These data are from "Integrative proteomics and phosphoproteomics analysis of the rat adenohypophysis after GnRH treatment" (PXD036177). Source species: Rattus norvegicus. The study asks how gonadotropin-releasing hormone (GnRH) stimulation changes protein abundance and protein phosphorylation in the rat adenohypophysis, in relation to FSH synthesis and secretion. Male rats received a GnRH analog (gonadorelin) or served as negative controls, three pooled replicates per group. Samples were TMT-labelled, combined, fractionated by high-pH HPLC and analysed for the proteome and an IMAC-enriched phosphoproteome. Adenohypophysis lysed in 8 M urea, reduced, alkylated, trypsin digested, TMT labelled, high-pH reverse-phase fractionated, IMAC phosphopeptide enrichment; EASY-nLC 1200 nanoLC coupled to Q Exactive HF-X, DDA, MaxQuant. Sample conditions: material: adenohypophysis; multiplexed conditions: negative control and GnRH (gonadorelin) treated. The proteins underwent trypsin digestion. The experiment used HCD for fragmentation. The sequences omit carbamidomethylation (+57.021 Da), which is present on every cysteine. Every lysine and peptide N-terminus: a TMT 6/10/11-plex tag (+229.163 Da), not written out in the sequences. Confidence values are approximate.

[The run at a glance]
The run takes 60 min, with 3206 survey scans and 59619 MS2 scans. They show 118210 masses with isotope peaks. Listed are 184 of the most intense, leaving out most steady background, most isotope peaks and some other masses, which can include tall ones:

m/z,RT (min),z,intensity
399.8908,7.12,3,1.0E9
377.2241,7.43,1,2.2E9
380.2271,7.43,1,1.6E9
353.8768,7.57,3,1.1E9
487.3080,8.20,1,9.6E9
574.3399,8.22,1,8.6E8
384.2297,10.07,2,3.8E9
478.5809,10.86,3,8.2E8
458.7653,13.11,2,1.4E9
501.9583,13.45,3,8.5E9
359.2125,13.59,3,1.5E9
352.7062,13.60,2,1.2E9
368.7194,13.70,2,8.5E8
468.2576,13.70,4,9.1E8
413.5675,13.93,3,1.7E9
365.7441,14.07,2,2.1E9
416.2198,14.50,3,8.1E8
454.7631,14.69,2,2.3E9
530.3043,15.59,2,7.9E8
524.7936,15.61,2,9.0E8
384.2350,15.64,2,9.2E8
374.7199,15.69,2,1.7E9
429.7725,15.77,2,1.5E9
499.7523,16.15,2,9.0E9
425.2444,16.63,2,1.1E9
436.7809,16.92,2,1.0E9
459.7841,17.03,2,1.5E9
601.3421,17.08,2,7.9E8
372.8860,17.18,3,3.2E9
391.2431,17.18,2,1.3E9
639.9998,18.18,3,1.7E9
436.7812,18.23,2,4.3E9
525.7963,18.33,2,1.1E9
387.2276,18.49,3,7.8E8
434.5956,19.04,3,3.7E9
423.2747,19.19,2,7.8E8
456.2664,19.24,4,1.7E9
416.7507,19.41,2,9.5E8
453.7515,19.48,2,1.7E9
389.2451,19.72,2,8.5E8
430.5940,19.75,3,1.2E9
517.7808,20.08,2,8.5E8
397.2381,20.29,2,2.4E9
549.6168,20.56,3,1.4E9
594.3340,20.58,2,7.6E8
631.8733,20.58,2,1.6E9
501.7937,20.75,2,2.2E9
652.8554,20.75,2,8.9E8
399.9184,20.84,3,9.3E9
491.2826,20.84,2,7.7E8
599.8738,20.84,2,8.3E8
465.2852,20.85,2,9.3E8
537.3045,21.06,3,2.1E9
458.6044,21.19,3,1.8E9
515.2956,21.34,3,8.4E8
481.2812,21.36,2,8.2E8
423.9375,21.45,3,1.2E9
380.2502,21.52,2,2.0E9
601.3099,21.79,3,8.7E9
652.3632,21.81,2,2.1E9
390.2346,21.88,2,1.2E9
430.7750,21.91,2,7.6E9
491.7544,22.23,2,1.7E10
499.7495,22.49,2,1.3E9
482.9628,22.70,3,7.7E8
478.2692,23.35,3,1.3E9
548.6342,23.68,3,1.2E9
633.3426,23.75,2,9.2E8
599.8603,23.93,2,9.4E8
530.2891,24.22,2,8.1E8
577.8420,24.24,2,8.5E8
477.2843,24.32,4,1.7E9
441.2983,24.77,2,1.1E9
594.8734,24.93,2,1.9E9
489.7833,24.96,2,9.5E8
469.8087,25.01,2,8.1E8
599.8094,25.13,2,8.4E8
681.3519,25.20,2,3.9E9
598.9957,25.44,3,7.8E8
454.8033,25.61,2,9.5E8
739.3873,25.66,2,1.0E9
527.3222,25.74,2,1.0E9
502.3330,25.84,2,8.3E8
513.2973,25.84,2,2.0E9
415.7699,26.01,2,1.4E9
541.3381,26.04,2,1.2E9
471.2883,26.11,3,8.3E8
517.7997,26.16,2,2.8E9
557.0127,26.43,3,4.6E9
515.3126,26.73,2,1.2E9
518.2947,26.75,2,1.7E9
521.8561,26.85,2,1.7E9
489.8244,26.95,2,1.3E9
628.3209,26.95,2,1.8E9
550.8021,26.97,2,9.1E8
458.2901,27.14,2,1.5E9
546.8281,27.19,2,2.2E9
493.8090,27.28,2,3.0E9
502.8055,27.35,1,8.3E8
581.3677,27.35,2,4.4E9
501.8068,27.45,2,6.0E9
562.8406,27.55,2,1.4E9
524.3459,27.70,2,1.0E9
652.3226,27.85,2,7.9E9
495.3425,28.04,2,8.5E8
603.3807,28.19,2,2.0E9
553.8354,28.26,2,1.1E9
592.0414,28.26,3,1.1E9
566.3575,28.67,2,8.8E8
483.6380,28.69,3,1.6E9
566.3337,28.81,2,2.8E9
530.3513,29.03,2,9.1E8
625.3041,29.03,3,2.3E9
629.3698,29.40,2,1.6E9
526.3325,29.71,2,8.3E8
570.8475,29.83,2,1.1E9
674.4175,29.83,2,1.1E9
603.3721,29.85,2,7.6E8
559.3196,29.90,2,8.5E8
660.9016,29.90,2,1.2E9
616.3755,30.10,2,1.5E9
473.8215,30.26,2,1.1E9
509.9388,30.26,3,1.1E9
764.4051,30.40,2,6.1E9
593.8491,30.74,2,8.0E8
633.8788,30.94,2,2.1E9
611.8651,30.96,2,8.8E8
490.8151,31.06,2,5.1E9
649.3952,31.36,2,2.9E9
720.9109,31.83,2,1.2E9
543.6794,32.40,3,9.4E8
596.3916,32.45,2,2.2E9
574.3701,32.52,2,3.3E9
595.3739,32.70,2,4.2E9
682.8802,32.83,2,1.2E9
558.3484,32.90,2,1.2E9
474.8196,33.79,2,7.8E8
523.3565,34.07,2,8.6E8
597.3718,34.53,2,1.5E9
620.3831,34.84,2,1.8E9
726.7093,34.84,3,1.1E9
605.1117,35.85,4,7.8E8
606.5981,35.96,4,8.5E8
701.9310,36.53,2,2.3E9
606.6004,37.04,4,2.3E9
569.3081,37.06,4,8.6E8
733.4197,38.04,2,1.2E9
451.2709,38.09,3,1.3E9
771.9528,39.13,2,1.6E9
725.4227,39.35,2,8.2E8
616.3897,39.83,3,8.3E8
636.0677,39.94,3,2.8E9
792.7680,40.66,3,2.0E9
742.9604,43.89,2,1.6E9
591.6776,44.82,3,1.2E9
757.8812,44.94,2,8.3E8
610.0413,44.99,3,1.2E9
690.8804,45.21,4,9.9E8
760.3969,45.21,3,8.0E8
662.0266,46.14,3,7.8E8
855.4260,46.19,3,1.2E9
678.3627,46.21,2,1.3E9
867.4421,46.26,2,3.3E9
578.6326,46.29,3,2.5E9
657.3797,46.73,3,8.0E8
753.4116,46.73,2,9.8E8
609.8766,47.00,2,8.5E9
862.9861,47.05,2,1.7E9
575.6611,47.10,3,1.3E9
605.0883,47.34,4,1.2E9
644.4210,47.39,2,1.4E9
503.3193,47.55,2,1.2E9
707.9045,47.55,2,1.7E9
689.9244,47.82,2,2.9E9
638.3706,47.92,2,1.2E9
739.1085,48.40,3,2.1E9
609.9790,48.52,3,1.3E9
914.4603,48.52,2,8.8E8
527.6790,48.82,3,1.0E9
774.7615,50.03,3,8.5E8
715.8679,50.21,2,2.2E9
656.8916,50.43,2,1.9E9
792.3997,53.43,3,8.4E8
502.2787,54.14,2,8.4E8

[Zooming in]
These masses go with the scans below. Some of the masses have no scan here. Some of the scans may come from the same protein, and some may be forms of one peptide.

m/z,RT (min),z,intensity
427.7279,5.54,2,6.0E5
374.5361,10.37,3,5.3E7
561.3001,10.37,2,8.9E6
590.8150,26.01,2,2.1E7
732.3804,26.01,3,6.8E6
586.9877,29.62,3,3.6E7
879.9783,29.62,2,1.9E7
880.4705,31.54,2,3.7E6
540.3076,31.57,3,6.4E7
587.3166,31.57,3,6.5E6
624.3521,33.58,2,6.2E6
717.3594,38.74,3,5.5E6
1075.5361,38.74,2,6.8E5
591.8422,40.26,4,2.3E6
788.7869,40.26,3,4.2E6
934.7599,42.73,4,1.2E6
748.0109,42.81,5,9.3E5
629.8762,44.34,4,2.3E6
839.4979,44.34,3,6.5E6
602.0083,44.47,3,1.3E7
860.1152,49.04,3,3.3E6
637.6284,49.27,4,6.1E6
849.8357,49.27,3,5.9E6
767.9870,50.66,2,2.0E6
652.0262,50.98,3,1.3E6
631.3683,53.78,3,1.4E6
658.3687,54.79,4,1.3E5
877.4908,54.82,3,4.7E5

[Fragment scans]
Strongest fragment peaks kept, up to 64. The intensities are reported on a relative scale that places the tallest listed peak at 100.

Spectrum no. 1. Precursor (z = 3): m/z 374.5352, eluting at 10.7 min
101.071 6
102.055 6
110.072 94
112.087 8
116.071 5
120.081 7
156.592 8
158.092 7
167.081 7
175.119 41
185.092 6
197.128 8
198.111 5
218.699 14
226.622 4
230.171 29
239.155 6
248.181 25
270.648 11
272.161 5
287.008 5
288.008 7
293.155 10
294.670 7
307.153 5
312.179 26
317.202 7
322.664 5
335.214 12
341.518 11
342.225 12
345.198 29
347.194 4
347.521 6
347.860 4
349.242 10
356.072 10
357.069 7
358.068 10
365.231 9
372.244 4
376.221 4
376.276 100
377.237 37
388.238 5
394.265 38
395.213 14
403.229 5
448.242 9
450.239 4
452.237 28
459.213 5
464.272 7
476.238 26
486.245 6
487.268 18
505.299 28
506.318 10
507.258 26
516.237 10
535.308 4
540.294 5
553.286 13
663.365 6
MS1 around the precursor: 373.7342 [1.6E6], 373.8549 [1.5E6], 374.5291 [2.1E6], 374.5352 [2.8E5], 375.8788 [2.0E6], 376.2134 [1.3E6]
Peak identities: 110.072 H immonium, 112.087 R-NH3 immonium, 120.081 F immonium, 156.592 y2++, 158.092 y1-NH3, 175.119 y1, 230.171 whole tag, 312.179 y2, 317.202 b1, 464.272 b2, 486.245 y4, 535.308 b3
Assignment: SFATSSHR
ID confidence: 98%
Lower-ranked matches: none close

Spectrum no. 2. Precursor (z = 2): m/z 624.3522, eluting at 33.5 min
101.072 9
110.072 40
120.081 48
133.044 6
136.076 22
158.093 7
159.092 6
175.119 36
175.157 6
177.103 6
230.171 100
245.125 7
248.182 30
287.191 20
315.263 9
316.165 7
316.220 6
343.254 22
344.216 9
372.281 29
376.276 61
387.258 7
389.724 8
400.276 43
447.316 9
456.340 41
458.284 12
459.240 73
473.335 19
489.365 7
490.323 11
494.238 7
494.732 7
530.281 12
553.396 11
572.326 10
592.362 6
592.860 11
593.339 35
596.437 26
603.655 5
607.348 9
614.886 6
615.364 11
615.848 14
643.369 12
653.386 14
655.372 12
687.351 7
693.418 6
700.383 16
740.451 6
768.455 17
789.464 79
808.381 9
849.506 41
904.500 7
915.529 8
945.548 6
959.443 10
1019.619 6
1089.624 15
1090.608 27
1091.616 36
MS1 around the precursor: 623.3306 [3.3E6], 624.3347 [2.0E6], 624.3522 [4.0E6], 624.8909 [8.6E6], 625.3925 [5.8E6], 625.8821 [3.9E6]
Peak identities: 120.081 F immonium, 158.093 y1-NH3, 175.119 y1, 230.171 whole tag, 245.125 y2-NH3, 316.165 y3-NH3, 316.220 a1, 344.216 b1, 459.240 b2, 593.339 y5, 615.848 parent-NH3++, 655.372 b4, 740.451 a5, 768.455 b5, 789.464 y7, 904.500 y8, 915.529 b6
Assignment: NDPVLFASR
ID confidence: 99%
Lower-ranked matches: none close

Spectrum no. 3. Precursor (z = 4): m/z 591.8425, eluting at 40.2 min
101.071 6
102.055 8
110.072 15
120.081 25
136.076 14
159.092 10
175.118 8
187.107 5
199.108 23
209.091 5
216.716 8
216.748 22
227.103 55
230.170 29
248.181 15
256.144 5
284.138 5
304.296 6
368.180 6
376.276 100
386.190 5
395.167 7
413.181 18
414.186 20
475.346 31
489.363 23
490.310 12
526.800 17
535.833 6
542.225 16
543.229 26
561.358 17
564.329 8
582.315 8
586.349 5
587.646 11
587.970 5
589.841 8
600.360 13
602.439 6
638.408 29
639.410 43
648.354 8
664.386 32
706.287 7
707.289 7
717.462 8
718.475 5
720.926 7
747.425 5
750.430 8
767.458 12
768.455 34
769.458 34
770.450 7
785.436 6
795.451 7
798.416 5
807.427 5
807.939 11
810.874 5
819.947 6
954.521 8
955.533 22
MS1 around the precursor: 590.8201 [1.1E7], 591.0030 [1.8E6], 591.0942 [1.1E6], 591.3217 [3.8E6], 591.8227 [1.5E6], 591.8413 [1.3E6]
Peak identities: 101.071 Q immonium, 102.055 E immonium, 120.081 F immonium, 230.170 whole tag, 376.276 y1, 490.310 y2, 535.833 b6++, 561.358 y3, 600.360 b7++, 664.386 b8++, 720.926 b9++, 785.436 b10++, 795.451 y5, 819.947 b11-H2O++
Assignment: DKPLTGEQIESFANK
ID confidence: 99%
Lower-ranked matches: none close

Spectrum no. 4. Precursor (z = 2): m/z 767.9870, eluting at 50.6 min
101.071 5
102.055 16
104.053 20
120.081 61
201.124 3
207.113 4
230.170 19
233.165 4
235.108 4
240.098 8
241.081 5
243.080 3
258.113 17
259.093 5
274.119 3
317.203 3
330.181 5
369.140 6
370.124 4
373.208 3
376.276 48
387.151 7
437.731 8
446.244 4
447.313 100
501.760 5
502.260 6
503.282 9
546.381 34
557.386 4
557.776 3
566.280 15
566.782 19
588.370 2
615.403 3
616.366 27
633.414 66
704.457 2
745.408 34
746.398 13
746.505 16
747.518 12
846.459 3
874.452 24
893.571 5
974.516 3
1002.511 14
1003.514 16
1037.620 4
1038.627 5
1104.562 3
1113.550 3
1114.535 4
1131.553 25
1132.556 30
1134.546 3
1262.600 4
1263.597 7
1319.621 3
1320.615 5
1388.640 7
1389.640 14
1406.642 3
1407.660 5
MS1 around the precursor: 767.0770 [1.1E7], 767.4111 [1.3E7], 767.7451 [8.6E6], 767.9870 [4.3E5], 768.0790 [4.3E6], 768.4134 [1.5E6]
Peak identities: nothing assigned
Assignment: no reliable match
Some peaks fit a peptide that may have been co-isolated: SWIEEQEMGSFLSVAK/3 at m/z 767.08, with 376.276 y1, 447.313 y2, 503.282 b2, 546.381 y3, 616.366 b3, 633.414 y4, 745.408 b4, 874.452 b5, 893.571 y6, 1002.511 b6, 1037.620 y8, 1131.553 b7, 1262.600 b8, 1319.621 b9, 1406.642 b10

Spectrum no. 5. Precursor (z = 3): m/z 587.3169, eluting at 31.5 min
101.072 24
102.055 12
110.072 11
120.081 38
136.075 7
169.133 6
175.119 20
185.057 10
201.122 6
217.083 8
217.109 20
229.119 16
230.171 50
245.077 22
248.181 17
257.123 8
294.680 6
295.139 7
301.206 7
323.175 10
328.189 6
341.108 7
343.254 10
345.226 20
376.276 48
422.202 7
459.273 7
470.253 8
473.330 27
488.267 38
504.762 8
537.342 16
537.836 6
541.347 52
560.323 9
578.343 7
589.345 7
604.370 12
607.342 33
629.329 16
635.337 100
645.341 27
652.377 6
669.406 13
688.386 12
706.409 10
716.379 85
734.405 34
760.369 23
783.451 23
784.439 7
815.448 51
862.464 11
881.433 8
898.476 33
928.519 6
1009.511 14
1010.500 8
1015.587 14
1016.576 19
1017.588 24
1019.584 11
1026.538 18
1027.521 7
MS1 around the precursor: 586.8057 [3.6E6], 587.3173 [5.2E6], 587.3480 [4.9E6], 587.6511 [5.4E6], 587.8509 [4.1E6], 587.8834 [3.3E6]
Peak identities: 101.072 Q immonium, 120.081 F immonium, 175.119 y1, 230.171 whole tag, 345.226 y3, 470.253 b4-H2O, 488.267 b4, 541.347 y5, 607.342 a5, 635.337 b5, 652.377 y6-NH3, 669.406 y6, 706.409 a6, 734.405 b6, 783.451 y7, 862.464 b7, 898.476 y8, 1009.511 y9-NH3, 1026.538 y9
Assignment: GGGSFVQN[Deamidated]NQPVGLR
ID confidence: 60%
Lower-ranked matches: GGGSFVQNN[Deamidated]QPVGLR (confidence 40%)

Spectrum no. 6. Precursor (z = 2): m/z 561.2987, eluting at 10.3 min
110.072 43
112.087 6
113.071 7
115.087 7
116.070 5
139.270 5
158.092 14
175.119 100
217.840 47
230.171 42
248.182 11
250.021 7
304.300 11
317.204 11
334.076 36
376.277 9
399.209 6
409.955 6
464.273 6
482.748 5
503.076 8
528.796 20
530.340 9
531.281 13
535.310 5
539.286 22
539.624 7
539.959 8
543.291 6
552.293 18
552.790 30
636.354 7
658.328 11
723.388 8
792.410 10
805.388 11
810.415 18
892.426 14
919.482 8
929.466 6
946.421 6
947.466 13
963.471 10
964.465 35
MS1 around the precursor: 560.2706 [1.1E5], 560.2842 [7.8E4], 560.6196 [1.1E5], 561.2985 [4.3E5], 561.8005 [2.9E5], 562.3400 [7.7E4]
Same neutral mass as scan 1, in a different charge state and at about the same time. Recurring here: scan 1's b1, b2, b3 and y1.
Peak identities: 110.072 H immonium, 112.087 R-NH3 immonium, 158.092 y1-NH3, 175.119 y1, 230.171 whole tag, 317.204 b1, 399.209 y3, 464.273 b2, 535.310 b3, 552.293 parent-H2O++, 552.790 parent-NH3++, 636.354 b4, 658.328 y6, 723.388 b5, 792.410 b6-H2O, 805.388 y7, 810.415 b6, 919.482 a7, 929.466 b7-H2O, 947.466 b7
Assignment: SFATSSHR
ID confidence: 99%
Lower-ranked matches: none close

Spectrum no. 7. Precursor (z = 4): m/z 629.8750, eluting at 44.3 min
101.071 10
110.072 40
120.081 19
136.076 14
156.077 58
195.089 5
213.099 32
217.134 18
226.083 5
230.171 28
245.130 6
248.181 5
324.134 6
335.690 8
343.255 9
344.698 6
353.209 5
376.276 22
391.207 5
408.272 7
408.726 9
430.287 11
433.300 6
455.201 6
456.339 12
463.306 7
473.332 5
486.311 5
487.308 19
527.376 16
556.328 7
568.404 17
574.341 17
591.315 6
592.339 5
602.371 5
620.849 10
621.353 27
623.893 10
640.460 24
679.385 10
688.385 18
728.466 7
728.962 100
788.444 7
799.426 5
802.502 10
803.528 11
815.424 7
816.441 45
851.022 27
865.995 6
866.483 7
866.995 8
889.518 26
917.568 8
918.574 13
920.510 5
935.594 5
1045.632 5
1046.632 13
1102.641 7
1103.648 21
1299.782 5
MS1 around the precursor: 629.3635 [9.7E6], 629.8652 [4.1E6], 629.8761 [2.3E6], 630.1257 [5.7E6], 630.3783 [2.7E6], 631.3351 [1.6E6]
Peak identities: 101.071 Q immonium, 120.081 F immonium, 230.171 whole tag, 376.276 y1, 430.287 b2, 463.306 y2, 486.311 y9+++, 487.308 b3, 556.328 b4-H2O, 568.404 internal PIK, 574.341 b4, 623.893 y7++, 679.385 y4, 688.385 b5, 728.962 y9++, 788.444 a6, 802.502 y10++, 816.441 b6, 851.022 y11++, 889.518 y6
Assignment: SIGSNQPFPIKPLSESK
ID confidence: 99%
Lower-ranked matches: none close

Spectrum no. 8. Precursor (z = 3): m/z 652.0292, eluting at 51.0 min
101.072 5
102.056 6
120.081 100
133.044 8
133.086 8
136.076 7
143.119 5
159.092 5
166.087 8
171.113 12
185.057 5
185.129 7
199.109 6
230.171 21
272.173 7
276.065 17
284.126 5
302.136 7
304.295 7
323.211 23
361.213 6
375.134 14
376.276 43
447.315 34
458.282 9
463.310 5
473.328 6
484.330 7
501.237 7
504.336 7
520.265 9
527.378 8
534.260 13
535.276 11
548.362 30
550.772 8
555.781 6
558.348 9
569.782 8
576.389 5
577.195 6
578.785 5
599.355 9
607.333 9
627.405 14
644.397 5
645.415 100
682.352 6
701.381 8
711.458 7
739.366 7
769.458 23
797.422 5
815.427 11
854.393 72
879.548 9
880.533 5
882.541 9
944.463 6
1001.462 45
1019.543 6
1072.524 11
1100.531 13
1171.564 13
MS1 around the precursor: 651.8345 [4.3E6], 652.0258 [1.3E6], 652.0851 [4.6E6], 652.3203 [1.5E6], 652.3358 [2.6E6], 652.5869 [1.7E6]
Peak identities: 101.072 Q immonium, 102.056 E immonium, 159.092 W immonium, 230.171 whole tag, 272.173 y2, 458.282 b2, 484.330 y4, 599.355 y5, 701.381 b4, 769.458 y7, 797.422 b5-H2O, 815.427 b5, 882.541 y8, 944.463 b6, 1072.524 b7
Assignment: LDWGNEQLGLDLVPR
ID confidence: 90%
Lower-ranked matches: none close

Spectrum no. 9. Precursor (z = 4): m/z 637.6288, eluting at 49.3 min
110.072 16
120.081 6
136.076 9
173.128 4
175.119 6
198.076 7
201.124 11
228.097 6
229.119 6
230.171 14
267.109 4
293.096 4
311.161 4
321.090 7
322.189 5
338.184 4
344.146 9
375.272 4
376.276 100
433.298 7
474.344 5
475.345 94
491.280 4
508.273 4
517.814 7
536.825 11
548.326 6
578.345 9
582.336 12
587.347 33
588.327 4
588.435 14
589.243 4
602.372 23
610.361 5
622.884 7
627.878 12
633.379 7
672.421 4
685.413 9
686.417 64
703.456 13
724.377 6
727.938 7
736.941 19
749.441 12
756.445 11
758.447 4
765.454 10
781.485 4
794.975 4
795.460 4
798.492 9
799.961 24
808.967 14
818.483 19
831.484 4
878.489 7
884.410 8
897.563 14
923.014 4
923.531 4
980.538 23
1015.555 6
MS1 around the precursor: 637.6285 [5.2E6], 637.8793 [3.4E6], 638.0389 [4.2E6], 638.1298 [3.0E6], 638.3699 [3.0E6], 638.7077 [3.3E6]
Peak identities: 173.128 internal TV-CO, 201.124 internal TV, 229.119 internal LD, 230.171 whole tag, 344.146 internal LDD, 376.276 y1, 475.345 y2, 536.825 b5++, 578.345 b6-H2O++, 587.347 b6++, 627.878 b7-H2O++, 686.417 b8++, 703.456 y4, 727.938 b9-H2O++, 736.941 b9++, 756.445 b10-H2O++, 765.454 b10++, 799.961 b11-H2O++, 808.967 b11++, 818.483 y5, 980.538 b14++
Assignment: KENIETVVTGSLDDLVK
ID confidence: 99%
Lower-ranked matches: none close
Probably co-isolated: NILDLVHEFPEK/3 at m/z 638.04, with 602.372 y3, 685.413 b4, 749.441 y4, 798.492 b5, 878.489 y5, 897.563 b6

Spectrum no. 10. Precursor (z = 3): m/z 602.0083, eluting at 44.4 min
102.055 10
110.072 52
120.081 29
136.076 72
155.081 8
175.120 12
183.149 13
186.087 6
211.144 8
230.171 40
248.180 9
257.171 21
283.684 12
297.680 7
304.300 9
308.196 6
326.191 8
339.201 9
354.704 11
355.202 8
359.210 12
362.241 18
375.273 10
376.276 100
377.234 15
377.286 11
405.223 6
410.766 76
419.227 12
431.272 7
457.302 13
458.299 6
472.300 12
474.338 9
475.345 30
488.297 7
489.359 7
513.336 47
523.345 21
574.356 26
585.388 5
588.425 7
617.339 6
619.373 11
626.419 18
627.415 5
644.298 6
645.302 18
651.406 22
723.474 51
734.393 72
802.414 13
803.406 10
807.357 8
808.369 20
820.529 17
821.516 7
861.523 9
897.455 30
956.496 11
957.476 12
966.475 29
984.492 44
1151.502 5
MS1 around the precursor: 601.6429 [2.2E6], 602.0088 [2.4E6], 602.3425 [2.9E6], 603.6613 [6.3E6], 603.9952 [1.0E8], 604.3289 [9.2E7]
Peak identities: 102.055 E immonium, 110.072 H immonium, 120.081 F immonium, 136.076 Y immonium, 183.149 internal PL-CO, 211.144 internal PL, 230.171 whole tag, 257.171 y2++, 308.196 internal PPL, 359.210 b1, 362.241 y4++, 376.276 y1, 410.766 y5++, 472.300 b2, 513.336 y2, 619.373 b3, 626.419 y3, 723.474 y4, 734.393 b4, 820.529 y5, 897.455 b5, 956.496 a6, 966.475 b6-H2O, 984.492 b6
Assignment: ELFDYSPPLHK
ID confidence: 99%
Lower-ranked matches: none close

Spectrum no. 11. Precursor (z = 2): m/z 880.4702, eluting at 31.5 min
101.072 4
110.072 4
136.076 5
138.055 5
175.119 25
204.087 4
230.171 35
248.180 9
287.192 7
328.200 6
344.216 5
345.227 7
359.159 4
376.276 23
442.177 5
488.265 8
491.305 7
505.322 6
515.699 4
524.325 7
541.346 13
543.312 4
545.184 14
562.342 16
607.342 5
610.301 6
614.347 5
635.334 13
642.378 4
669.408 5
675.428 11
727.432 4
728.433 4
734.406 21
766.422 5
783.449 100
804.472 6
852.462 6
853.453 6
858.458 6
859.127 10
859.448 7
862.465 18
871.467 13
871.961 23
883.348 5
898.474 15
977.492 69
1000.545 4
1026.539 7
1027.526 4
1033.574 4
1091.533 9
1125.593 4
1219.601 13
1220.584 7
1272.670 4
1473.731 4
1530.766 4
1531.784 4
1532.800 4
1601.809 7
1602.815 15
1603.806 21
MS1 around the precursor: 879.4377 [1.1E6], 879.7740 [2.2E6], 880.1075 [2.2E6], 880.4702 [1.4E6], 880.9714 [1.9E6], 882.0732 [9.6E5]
Peak identities: 101.072 Q immonium, 175.119 y1, 230.171 whole tag, 287.192 b1, 328.200 y3-NH3, 344.216 b2, 345.227 y3, 488.265 b4, 524.325 y5-NH3, 541.346 y5, 607.342 a5, 635.334 b5, 669.408 y6, 734.406 b6, 766.422 y7-NH3, 783.449 y7, 862.465 b7, 871.467 parent-H2O++, 871.961 parent-NH3++, 898.474 y8, 977.492 b8, 1026.539 y9, 1091.533 b9, 1125.593 y10, 1219.601 b10, 1272.670 y11, 1473.731 y14
Assignment: GGGSFVQN[Deamidated]NQPVGLR
ID confidence: 99%
Lower-ranked matches: none close

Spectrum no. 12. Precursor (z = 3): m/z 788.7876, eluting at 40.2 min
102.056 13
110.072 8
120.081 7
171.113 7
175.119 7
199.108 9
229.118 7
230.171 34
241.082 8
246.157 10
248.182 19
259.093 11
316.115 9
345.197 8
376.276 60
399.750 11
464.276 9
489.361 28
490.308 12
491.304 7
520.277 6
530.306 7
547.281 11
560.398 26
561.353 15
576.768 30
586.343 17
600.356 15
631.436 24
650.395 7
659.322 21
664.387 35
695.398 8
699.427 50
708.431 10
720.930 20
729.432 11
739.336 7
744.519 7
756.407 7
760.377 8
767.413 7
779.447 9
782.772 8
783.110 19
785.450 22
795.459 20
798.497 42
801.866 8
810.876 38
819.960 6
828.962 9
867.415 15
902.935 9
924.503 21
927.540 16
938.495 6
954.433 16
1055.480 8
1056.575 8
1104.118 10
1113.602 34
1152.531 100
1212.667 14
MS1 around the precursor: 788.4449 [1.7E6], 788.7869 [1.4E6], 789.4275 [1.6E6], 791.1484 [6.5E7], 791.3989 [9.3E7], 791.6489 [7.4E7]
Same neutral mass as scan 3, in a different charge state and at about the same time. Shared peaks include that scan's b7++, b8++, b9++, b10++, y1, y3 and y5.
Peak identities: 102.056 E immonium, 120.081 F immonium, 230.171 whole tag, 345.197 b1, 376.276 y1, 561.353 y3, 600.356 b7++, 664.387 b8++, 708.431 y4, 720.930 b9++, 782.772 parent-H2O+++, 783.110 parent-NH3+++, 785.450 b10++, 795.459 y5, 819.960 b11-H2O++, 828.962 b11++, 924.503 y6
Assignment: DKPLTGEQIESFANK
ID confidence: 99%
Lower-ranked matches: none close
Probably co-isolated: AVEGLVEEGVPTSQNYSEAR/3 at m/z 788.74, with 175.119 y1, 246.157 y2, 586.343 b4, 699.427 b5, 739.336 y6, 798.497 b6, 927.540 b7, 954.433 y8, 1055.480 y9, 1056.575 b8, 1113.602 b9, 1152.531 y10, 1212.667 b10

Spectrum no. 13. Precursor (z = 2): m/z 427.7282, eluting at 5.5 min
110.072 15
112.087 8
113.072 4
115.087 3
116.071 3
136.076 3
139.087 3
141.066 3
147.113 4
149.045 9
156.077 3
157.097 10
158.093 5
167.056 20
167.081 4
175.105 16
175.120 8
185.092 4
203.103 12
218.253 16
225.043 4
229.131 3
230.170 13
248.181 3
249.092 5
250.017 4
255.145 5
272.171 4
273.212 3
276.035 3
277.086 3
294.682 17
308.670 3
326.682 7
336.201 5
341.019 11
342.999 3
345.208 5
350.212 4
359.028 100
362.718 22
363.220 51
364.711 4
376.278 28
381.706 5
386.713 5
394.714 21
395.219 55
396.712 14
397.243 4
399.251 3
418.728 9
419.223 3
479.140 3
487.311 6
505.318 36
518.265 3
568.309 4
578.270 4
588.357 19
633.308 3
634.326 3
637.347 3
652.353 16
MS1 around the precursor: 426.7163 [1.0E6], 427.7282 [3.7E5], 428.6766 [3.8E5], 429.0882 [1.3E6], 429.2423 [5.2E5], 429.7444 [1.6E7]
Peak identities: nothing assigned
Assignment: none found

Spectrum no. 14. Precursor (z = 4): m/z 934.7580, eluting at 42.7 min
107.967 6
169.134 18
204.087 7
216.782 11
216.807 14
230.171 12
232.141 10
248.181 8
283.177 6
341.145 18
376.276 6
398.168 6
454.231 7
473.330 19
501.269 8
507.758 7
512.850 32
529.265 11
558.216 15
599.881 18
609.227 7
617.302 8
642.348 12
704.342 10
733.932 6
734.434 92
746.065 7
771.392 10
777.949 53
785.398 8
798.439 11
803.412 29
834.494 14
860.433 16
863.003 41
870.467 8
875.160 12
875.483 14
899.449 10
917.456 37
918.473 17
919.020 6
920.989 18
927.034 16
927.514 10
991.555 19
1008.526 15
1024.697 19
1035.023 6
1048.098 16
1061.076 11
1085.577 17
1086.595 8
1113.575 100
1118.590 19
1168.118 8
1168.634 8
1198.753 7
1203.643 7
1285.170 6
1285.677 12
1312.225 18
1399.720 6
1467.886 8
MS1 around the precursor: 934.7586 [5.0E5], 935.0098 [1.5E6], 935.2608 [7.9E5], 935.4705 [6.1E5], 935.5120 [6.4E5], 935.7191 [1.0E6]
Peak identities: 230.171 whole tag, 376.276 y1, 473.330 y2, 512.850 y5++, 529.265 internal PSSSGI, 599.881 y7++, 704.342 b5, 734.434 y10++, 777.949 y11++, 785.398 b6-H2O, 803.412 b6, 834.494 y12++, 860.433 b7, 863.003 y13++, 899.449 b8-H2O, 917.456 b8, 927.034 y14++, 991.555 y15++, 1024.697 y5, 1048.098 y16++, 1085.577 a10, 1113.575 b10, 1198.753 y7, 1312.225 y22++
Assignment: ADSNSVGGPVPSSSGILEQGLSPGDSSPPKPK
ID confidence: 99%
Lower-ranked matches: none close

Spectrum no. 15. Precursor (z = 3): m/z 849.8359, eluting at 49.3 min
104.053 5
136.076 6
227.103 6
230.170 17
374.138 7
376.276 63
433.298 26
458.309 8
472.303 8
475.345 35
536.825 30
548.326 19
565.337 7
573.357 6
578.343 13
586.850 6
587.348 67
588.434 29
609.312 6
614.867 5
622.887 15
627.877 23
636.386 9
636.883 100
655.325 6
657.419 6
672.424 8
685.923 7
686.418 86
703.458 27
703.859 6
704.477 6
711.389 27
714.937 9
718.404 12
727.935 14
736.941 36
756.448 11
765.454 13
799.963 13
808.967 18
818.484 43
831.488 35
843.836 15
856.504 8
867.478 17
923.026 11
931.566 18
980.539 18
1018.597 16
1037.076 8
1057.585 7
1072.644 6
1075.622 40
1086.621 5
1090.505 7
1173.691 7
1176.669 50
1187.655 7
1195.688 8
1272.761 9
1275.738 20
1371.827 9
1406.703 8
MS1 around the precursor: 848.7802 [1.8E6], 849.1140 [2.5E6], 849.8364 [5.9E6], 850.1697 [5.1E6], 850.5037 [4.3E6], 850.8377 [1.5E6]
Same neutral mass as scan 9, at another charge and at about the same time. The peaks in common include that scan's b9++, b10++, b11++, b14++, y1, y2, y4 and y5.
Peak identities: 230.170 whole tag, 376.276 y1, 472.303 b4++, 475.345 y2, 536.825 b5++, 578.343 b6-H2O++, 587.348 b6++, 588.434 y3, 627.877 b7-H2O++, 636.883 b7++, 686.418 b8++, 703.458 y4, 727.935 b9-H2O++, 736.941 b9++, 756.448 b10-H2O++, 765.454 b10++, 799.963 b11-H2O++, 808.967 b11++, 818.484 y5, 843.836 parent-H2O+++, 856.504 b12-H2O++, 923.026 b13++, 931.566 y6, 980.539 b14++, 1018.597 y7, 1037.076 b15++, 1072.644 b5, 1075.622 y8, 1086.621 b16++, 1173.691 b6, 1176.669 y9, 1272.761 b7, 1275.738 y10, 1371.827 b8
Assignment: KENIETVVTGSLDDLVK
ID confidence: 99%
Lower-ranked matches: none close

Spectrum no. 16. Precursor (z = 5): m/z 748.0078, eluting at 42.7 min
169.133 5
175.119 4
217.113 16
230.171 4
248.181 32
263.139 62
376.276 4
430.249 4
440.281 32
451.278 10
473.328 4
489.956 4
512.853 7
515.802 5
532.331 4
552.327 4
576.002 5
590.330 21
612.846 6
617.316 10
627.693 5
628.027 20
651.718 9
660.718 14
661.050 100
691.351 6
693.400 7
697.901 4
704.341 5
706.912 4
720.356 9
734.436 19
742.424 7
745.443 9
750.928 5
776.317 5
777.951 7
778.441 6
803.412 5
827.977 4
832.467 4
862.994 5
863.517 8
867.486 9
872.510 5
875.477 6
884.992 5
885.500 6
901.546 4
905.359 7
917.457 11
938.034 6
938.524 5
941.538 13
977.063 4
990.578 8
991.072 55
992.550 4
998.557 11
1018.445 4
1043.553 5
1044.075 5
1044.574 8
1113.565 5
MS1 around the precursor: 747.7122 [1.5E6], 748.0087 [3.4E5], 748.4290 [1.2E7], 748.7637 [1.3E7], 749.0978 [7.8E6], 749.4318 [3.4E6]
Same neutral mass as scan 14, in a different charge state and at about the same time. The peaks in common include that scan's b8, b10, y1, y2, y5++, y10++, y11++ and y13++.
Peak identities: 230.171 whole tag, 376.276 y1, 473.328 y2, 489.956 y10+++, 512.853 y5++, 617.316 b4, 704.341 b5, 734.436 y10++, 777.951 y11++, 803.412 b6, 862.994 y13++, 917.457 b8, 1113.565 b10
Assignment: ADSNSVGGPVPSSSGILEQGLSPGDSSPPKPK
ID confidence: 90%
Lower-ranked matches: none close

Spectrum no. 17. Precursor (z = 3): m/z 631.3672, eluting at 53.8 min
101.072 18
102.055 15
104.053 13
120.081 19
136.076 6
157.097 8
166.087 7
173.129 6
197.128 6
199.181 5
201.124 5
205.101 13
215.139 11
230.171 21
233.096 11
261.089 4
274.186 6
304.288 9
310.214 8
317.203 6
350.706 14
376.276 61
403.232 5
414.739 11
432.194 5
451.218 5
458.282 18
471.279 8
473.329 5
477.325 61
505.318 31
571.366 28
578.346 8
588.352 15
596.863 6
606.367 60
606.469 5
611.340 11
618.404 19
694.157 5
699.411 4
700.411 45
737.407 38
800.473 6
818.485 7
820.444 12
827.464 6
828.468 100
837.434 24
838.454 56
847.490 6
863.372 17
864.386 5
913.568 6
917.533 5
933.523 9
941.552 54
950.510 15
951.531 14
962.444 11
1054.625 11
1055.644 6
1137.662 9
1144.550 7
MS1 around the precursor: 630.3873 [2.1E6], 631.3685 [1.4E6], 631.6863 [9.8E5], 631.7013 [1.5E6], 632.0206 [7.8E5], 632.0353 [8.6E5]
Peak identities: 101.072 Q immonium, 102.055 E immonium, 104.053 M immonium, 197.128 internal LT-H2O, 205.101 internal TM-CO, 215.139 internal LT, 230.171 whole tag, 233.096 internal TM, 261.089 internal ME, 376.276 y1, 458.282 b2, 477.325 y2, 571.366 b3, 588.352 y3-H2O, 606.367 y3, 700.411 b4, 737.407 y4, 800.473 a5, 820.444 y5-H2O, 828.468 b5, 838.454 y5, 933.523 y6-H2O, 941.552 b6, 951.531 y6, 1137.662 b8-H2O
Assignment: LDLEQLLTMETK
ID confidence: 99%
Lower-ranked matches: none close

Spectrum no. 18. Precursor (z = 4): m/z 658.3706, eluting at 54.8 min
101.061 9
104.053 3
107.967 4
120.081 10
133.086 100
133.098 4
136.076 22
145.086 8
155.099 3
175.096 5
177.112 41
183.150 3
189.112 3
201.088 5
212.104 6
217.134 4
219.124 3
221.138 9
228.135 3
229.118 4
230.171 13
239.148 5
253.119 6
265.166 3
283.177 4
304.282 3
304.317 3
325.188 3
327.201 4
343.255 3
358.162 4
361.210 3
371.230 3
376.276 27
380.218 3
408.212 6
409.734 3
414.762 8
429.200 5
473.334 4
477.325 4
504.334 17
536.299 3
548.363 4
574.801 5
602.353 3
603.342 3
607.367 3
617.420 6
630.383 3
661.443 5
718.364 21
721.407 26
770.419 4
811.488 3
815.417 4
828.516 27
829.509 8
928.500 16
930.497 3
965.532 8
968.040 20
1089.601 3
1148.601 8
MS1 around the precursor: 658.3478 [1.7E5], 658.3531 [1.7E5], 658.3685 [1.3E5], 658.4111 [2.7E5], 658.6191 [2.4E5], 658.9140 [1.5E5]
Peak identities: 104.053 M immonium, 136.076 Y immonium, 230.171 whole tag, 325.188 internal IPN, 358.162 internal EVE, 376.276 y1, 414.762 y5++, 429.200 internal AEVE, 504.334 y2, 603.342 b3, 617.420 y3, 718.364 b4, 811.488 y5-NH3, 815.417 b5, 828.516 y5, 928.500 b6
Assignment: EIMDPLYGIAEVEIPNIQK
ID confidence: 99%
Lower-ranked matches: none close

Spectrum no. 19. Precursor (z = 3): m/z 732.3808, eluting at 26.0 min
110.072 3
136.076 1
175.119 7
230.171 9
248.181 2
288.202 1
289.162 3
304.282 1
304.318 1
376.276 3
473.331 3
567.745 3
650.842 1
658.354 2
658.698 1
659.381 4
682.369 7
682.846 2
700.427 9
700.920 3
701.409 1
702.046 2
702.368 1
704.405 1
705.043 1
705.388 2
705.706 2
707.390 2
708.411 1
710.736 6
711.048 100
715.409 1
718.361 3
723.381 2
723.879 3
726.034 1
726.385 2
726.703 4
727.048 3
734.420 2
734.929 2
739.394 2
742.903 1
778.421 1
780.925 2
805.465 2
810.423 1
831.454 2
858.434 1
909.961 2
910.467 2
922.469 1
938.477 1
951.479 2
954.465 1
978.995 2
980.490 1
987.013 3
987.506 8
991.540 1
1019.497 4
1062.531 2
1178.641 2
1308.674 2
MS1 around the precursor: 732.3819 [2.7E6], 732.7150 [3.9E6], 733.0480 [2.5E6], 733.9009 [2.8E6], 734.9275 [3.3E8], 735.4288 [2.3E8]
Peak identities: 175.119 y1, 230.171 whole tag, 288.202 y2, 659.381 y9++, 682.846 b7++, 711.048 parent-CH4SO+++, 718.361 y6, 726.385 parent-H2O+++, 726.703 parent-NH3+++, 739.394 b8++, 780.925 y11++, 810.423 b10++, 831.454 y7, 909.961 y13++, 910.467 y13++ M+1, 954.465 b12++
Assignment: M[Oxidation]EENEKELAACQLR
ID confidence: 90%
Lower-ranked matches: none close

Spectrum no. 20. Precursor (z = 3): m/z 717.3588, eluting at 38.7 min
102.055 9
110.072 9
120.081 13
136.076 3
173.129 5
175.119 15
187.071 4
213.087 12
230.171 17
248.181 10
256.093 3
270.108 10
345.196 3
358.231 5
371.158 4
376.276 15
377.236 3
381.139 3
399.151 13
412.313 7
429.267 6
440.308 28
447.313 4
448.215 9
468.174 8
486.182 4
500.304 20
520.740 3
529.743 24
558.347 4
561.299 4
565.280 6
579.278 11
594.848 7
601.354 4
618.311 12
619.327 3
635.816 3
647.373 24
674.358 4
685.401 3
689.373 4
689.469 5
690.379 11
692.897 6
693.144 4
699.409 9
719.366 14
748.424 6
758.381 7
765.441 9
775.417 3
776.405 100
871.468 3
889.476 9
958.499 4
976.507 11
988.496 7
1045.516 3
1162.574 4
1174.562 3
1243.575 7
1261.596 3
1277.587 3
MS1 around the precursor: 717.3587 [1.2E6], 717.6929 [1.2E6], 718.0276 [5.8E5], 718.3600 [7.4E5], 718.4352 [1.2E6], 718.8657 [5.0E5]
Peak identities: 102.055 E immonium, 120.081 F immonium, 175.119 y1, 187.071 internal GE, 213.087 internal PD, 230.171 whole tag, 270.108 internal PDG, 358.231 b1, 399.151 internal EPDG, 429.267 b2, 448.215 y4, 486.182 internal PDGES, 500.304 b3, 561.299 y5, 647.373 b4, 719.366 y7, 758.381 y8-H2O, 871.468 y9-H2O, 889.476 y9, 958.499 y10-H2O, 976.507 y10, 988.496 b7, 1045.516 b8, 1162.574 y12, 1174.562 b9, 1243.575 b10-H2O, 1261.596 b10, 1277.587 y13
Assignment: QAAFEPDGESLGTGLSADR
ID confidence: 99%
Lower-ranked matches: none close

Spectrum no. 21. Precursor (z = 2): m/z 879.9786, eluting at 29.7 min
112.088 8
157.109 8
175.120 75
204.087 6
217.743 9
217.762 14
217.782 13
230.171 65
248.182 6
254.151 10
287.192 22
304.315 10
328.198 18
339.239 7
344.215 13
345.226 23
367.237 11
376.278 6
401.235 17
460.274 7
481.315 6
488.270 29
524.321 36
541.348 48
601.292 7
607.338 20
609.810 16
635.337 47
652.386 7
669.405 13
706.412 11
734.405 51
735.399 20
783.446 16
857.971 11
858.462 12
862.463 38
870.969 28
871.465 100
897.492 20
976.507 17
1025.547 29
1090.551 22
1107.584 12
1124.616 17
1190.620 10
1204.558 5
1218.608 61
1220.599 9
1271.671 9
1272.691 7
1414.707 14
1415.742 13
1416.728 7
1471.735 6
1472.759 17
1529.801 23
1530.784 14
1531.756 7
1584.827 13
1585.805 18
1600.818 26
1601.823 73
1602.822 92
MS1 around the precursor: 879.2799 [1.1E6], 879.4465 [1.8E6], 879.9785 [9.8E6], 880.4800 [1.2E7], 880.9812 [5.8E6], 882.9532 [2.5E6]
Relative to scan 11, the neutral mass is about 0.98 Da lighter. Recurring here: scan 11's b5, b6, b7, y1, y3, y5, y6 and y7. Moved by the same mass: that scan's b8 to 976.507, b9 to 1090.551, b10 to 1218.608, y8 to 897.492, y9 to 1025.547.
Peak identities: 112.088 R-NH3 immonium, 157.109 y1-H2O, 175.120 y1, 230.171 whole tag, 254.151 internal PVG, 287.192 b1, 328.198 y3-NH3, 344.215 b2, 345.226 y3, 367.237 internal PVGL, 401.235 b3, 460.274 a4, 488.270 b4, 524.321 y5-NH3, 541.348 y5, 607.338 a5, 635.337 b5, 652.386 y6-NH3, 669.405 y6, 706.412 a6, 734.405 b6, 783.446 y7, 862.463 b7, 870.969 parent-H2O++, 871.465 parent-NH3++, 897.492 y8, 976.507 b8, 1025.547 y9, 1090.551 b9, 1107.584 y10-NH3, 1124.616 y10, 1190.620 a10, 1218.608 b10, 1415.742 y13, 1471.735 b13, 1472.759 y14, 1584.827 b14
Assignment: GGGSFVQNNQPVGLR
ID confidence: 99%
Lower-ranked matches: none close

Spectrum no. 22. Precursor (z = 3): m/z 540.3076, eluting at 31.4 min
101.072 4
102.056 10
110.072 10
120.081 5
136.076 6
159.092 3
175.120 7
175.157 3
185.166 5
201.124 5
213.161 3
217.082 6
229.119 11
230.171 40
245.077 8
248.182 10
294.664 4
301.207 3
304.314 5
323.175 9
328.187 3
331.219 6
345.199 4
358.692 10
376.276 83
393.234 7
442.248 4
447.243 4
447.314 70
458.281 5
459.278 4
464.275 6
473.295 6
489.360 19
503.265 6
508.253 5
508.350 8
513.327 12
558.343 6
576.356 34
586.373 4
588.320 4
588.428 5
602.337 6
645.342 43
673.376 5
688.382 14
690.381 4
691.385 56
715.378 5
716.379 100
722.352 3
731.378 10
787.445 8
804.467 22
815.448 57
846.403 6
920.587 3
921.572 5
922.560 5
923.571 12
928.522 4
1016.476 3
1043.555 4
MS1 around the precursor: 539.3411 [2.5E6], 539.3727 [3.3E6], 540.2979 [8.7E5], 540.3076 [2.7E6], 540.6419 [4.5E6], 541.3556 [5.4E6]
Peak identities: 102.056 E immonium, 185.166 internal VL-CO, 201.124 internal LD-CO, 213.161 internal VL, 217.082 internal DE-CO, 229.119 internal LD, 230.171 whole tag, 245.077 internal DE, 328.187 internal VLD, 331.219 b1, 376.276 y1, 447.314 y2, 459.278 b3, 558.343 y3-H2O, 576.356 y3, 588.320 b4, 645.342 b5, 673.376 y4-H2O, 688.382 a6, 691.385 y4, 716.379 b6, 787.445 y5-NH3, 804.467 y5, 815.448 b7, 1043.555 b9
Assignment: TGAEGAVLDEAK
ID confidence: 99%
Lower-ranked matches: none close

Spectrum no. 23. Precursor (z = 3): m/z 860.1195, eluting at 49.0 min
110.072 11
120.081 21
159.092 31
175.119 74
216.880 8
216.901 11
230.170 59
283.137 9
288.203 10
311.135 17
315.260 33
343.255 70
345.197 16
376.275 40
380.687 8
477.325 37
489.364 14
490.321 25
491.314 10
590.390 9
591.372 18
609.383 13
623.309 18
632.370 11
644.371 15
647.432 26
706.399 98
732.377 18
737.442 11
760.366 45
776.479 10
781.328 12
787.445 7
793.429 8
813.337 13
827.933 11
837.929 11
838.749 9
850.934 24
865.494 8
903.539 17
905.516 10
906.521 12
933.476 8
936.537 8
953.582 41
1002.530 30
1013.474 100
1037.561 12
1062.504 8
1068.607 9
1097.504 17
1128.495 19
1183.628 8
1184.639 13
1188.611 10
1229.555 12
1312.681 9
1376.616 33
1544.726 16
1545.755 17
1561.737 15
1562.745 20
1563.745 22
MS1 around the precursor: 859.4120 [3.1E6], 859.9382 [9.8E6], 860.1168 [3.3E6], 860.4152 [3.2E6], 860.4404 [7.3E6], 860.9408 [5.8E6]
Peak identities: 159.092 W immonium, 230.170 whole tag, 315.260 a1, 343.255 b1, 376.275 y1, 477.325 y2, 647.432 y4, 776.479 y5, 787.445 b5, 905.516 y6, 1002.530 b7, 1188.611 b8, 1545.755 b11
Assignment: LLDSESQWLEN[Deamidated]GAEEGITK
ID confidence: 85%
Lower-ranked matches: LLDSESQWLENGAEEGITK via the M+1 peak (confidence 10%)

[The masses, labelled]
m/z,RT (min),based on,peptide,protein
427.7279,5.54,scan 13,unknown,-
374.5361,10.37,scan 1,SFATSSHR,Mitochondrial fission regulator (Q7TP73)
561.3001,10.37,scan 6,SFATSSHR,Mitochondrial fission regulator (Q7TP73)
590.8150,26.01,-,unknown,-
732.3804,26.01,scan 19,M[Oxidation]EENEKELAACQLR,Kif5b
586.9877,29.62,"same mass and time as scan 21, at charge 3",GGGSFVQNNQPVGLR,Kif5b
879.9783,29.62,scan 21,GGGSFVQNNQPVGLR,Kif5b
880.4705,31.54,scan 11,GGGSFVQN[Deamidated]NQPVGLR,Kif5b
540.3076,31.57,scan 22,TGAEGAVLDEAK,Kif5b (or a close relative)
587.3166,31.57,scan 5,GGGSFVQN[Deamidated]NQPVGLR (site uncertain),Kif5b
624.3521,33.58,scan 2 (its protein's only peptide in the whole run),NDPVLFASR,Lpcat2 (rests on one peptide)
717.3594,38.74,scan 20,QAAFEPDGESLGTGLSADR,Elmo3
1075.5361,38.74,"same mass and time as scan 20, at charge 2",QAAFEPDGESLGTGLSADR,Elmo3
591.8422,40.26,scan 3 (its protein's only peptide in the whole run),DKPLTGEQIESFANK,Thoc1 (rests on one peptide)
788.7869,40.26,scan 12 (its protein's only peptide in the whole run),DKPLTGEQIESFANK,Thoc1 (rests on one peptide)
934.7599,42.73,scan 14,ADSNSVGGPVPSSSGILEQGLSPGDSSPPKPK,Arhgap17
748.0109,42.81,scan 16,ADSNSVGGPVPSSSGILEQGLSPGDSSPPKPK,Arhgap17
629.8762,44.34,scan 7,SIGSNQPFPIKPLSESK,Zdhhc20
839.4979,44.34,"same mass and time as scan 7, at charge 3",SIGSNQPFPIKPLSESK,Zdhhc20
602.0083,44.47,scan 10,ELFDYSPPLHK,Mitochondrial fission regulator (Q7TP73)
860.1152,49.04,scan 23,LLDSESQWLEN[Deamidated]GAEEGITK,Zdhhc20
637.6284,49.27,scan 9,KENIETVVTGSLDDLVK,Skic8
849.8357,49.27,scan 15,KENIETVVTGSLDDLVK,Skic8
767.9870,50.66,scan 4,unknown,-
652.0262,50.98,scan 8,LDWGNEQLGLDLVPR,Dock4
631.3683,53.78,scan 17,LDLEQLLTMETK,Elmo3
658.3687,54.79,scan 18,EIMDPLYGIAEVEIPNIQK,Arhgap17
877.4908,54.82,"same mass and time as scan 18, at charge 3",EIMDPLYGIAEVEIPNIQK,Arhgap17

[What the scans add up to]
- Scans 1, 6 and 10: 2 peptides of Mitochondrial fission regulator (Q7TP73). These scans cover residues 563-570 and 648-658 of its 1645 residues.
- Scans 5, 11, 19, 21 and 22: 3 peptides of Kinesin-1 heavy chain (Kif5b, Q2PQA9). These scans cover residues 241-252, 622-635 and 942-956 of its 963 residues. 1 of the peptides could also come from a close relative.
- Scans 7 and 23: 2 peptides of Palmitoyltransferase (Zdhhc20, E9PT74). These scans cover residues 394-410 and 413-431 of its 444 residues.
- Scans 14, 16 and 18: 2 peptides of Rho GTPase-activating protein 17 (Arhgap17, Q99N37). These scans cover residues 118-136 and 549-580 of its 858 residues.
- Scans 17 and 20: 2 peptides of Engulfment and cell motility protein 3 (Elmo3, Q499U2). These scans cover residues 317-335 and 673-684 of its 720 residues.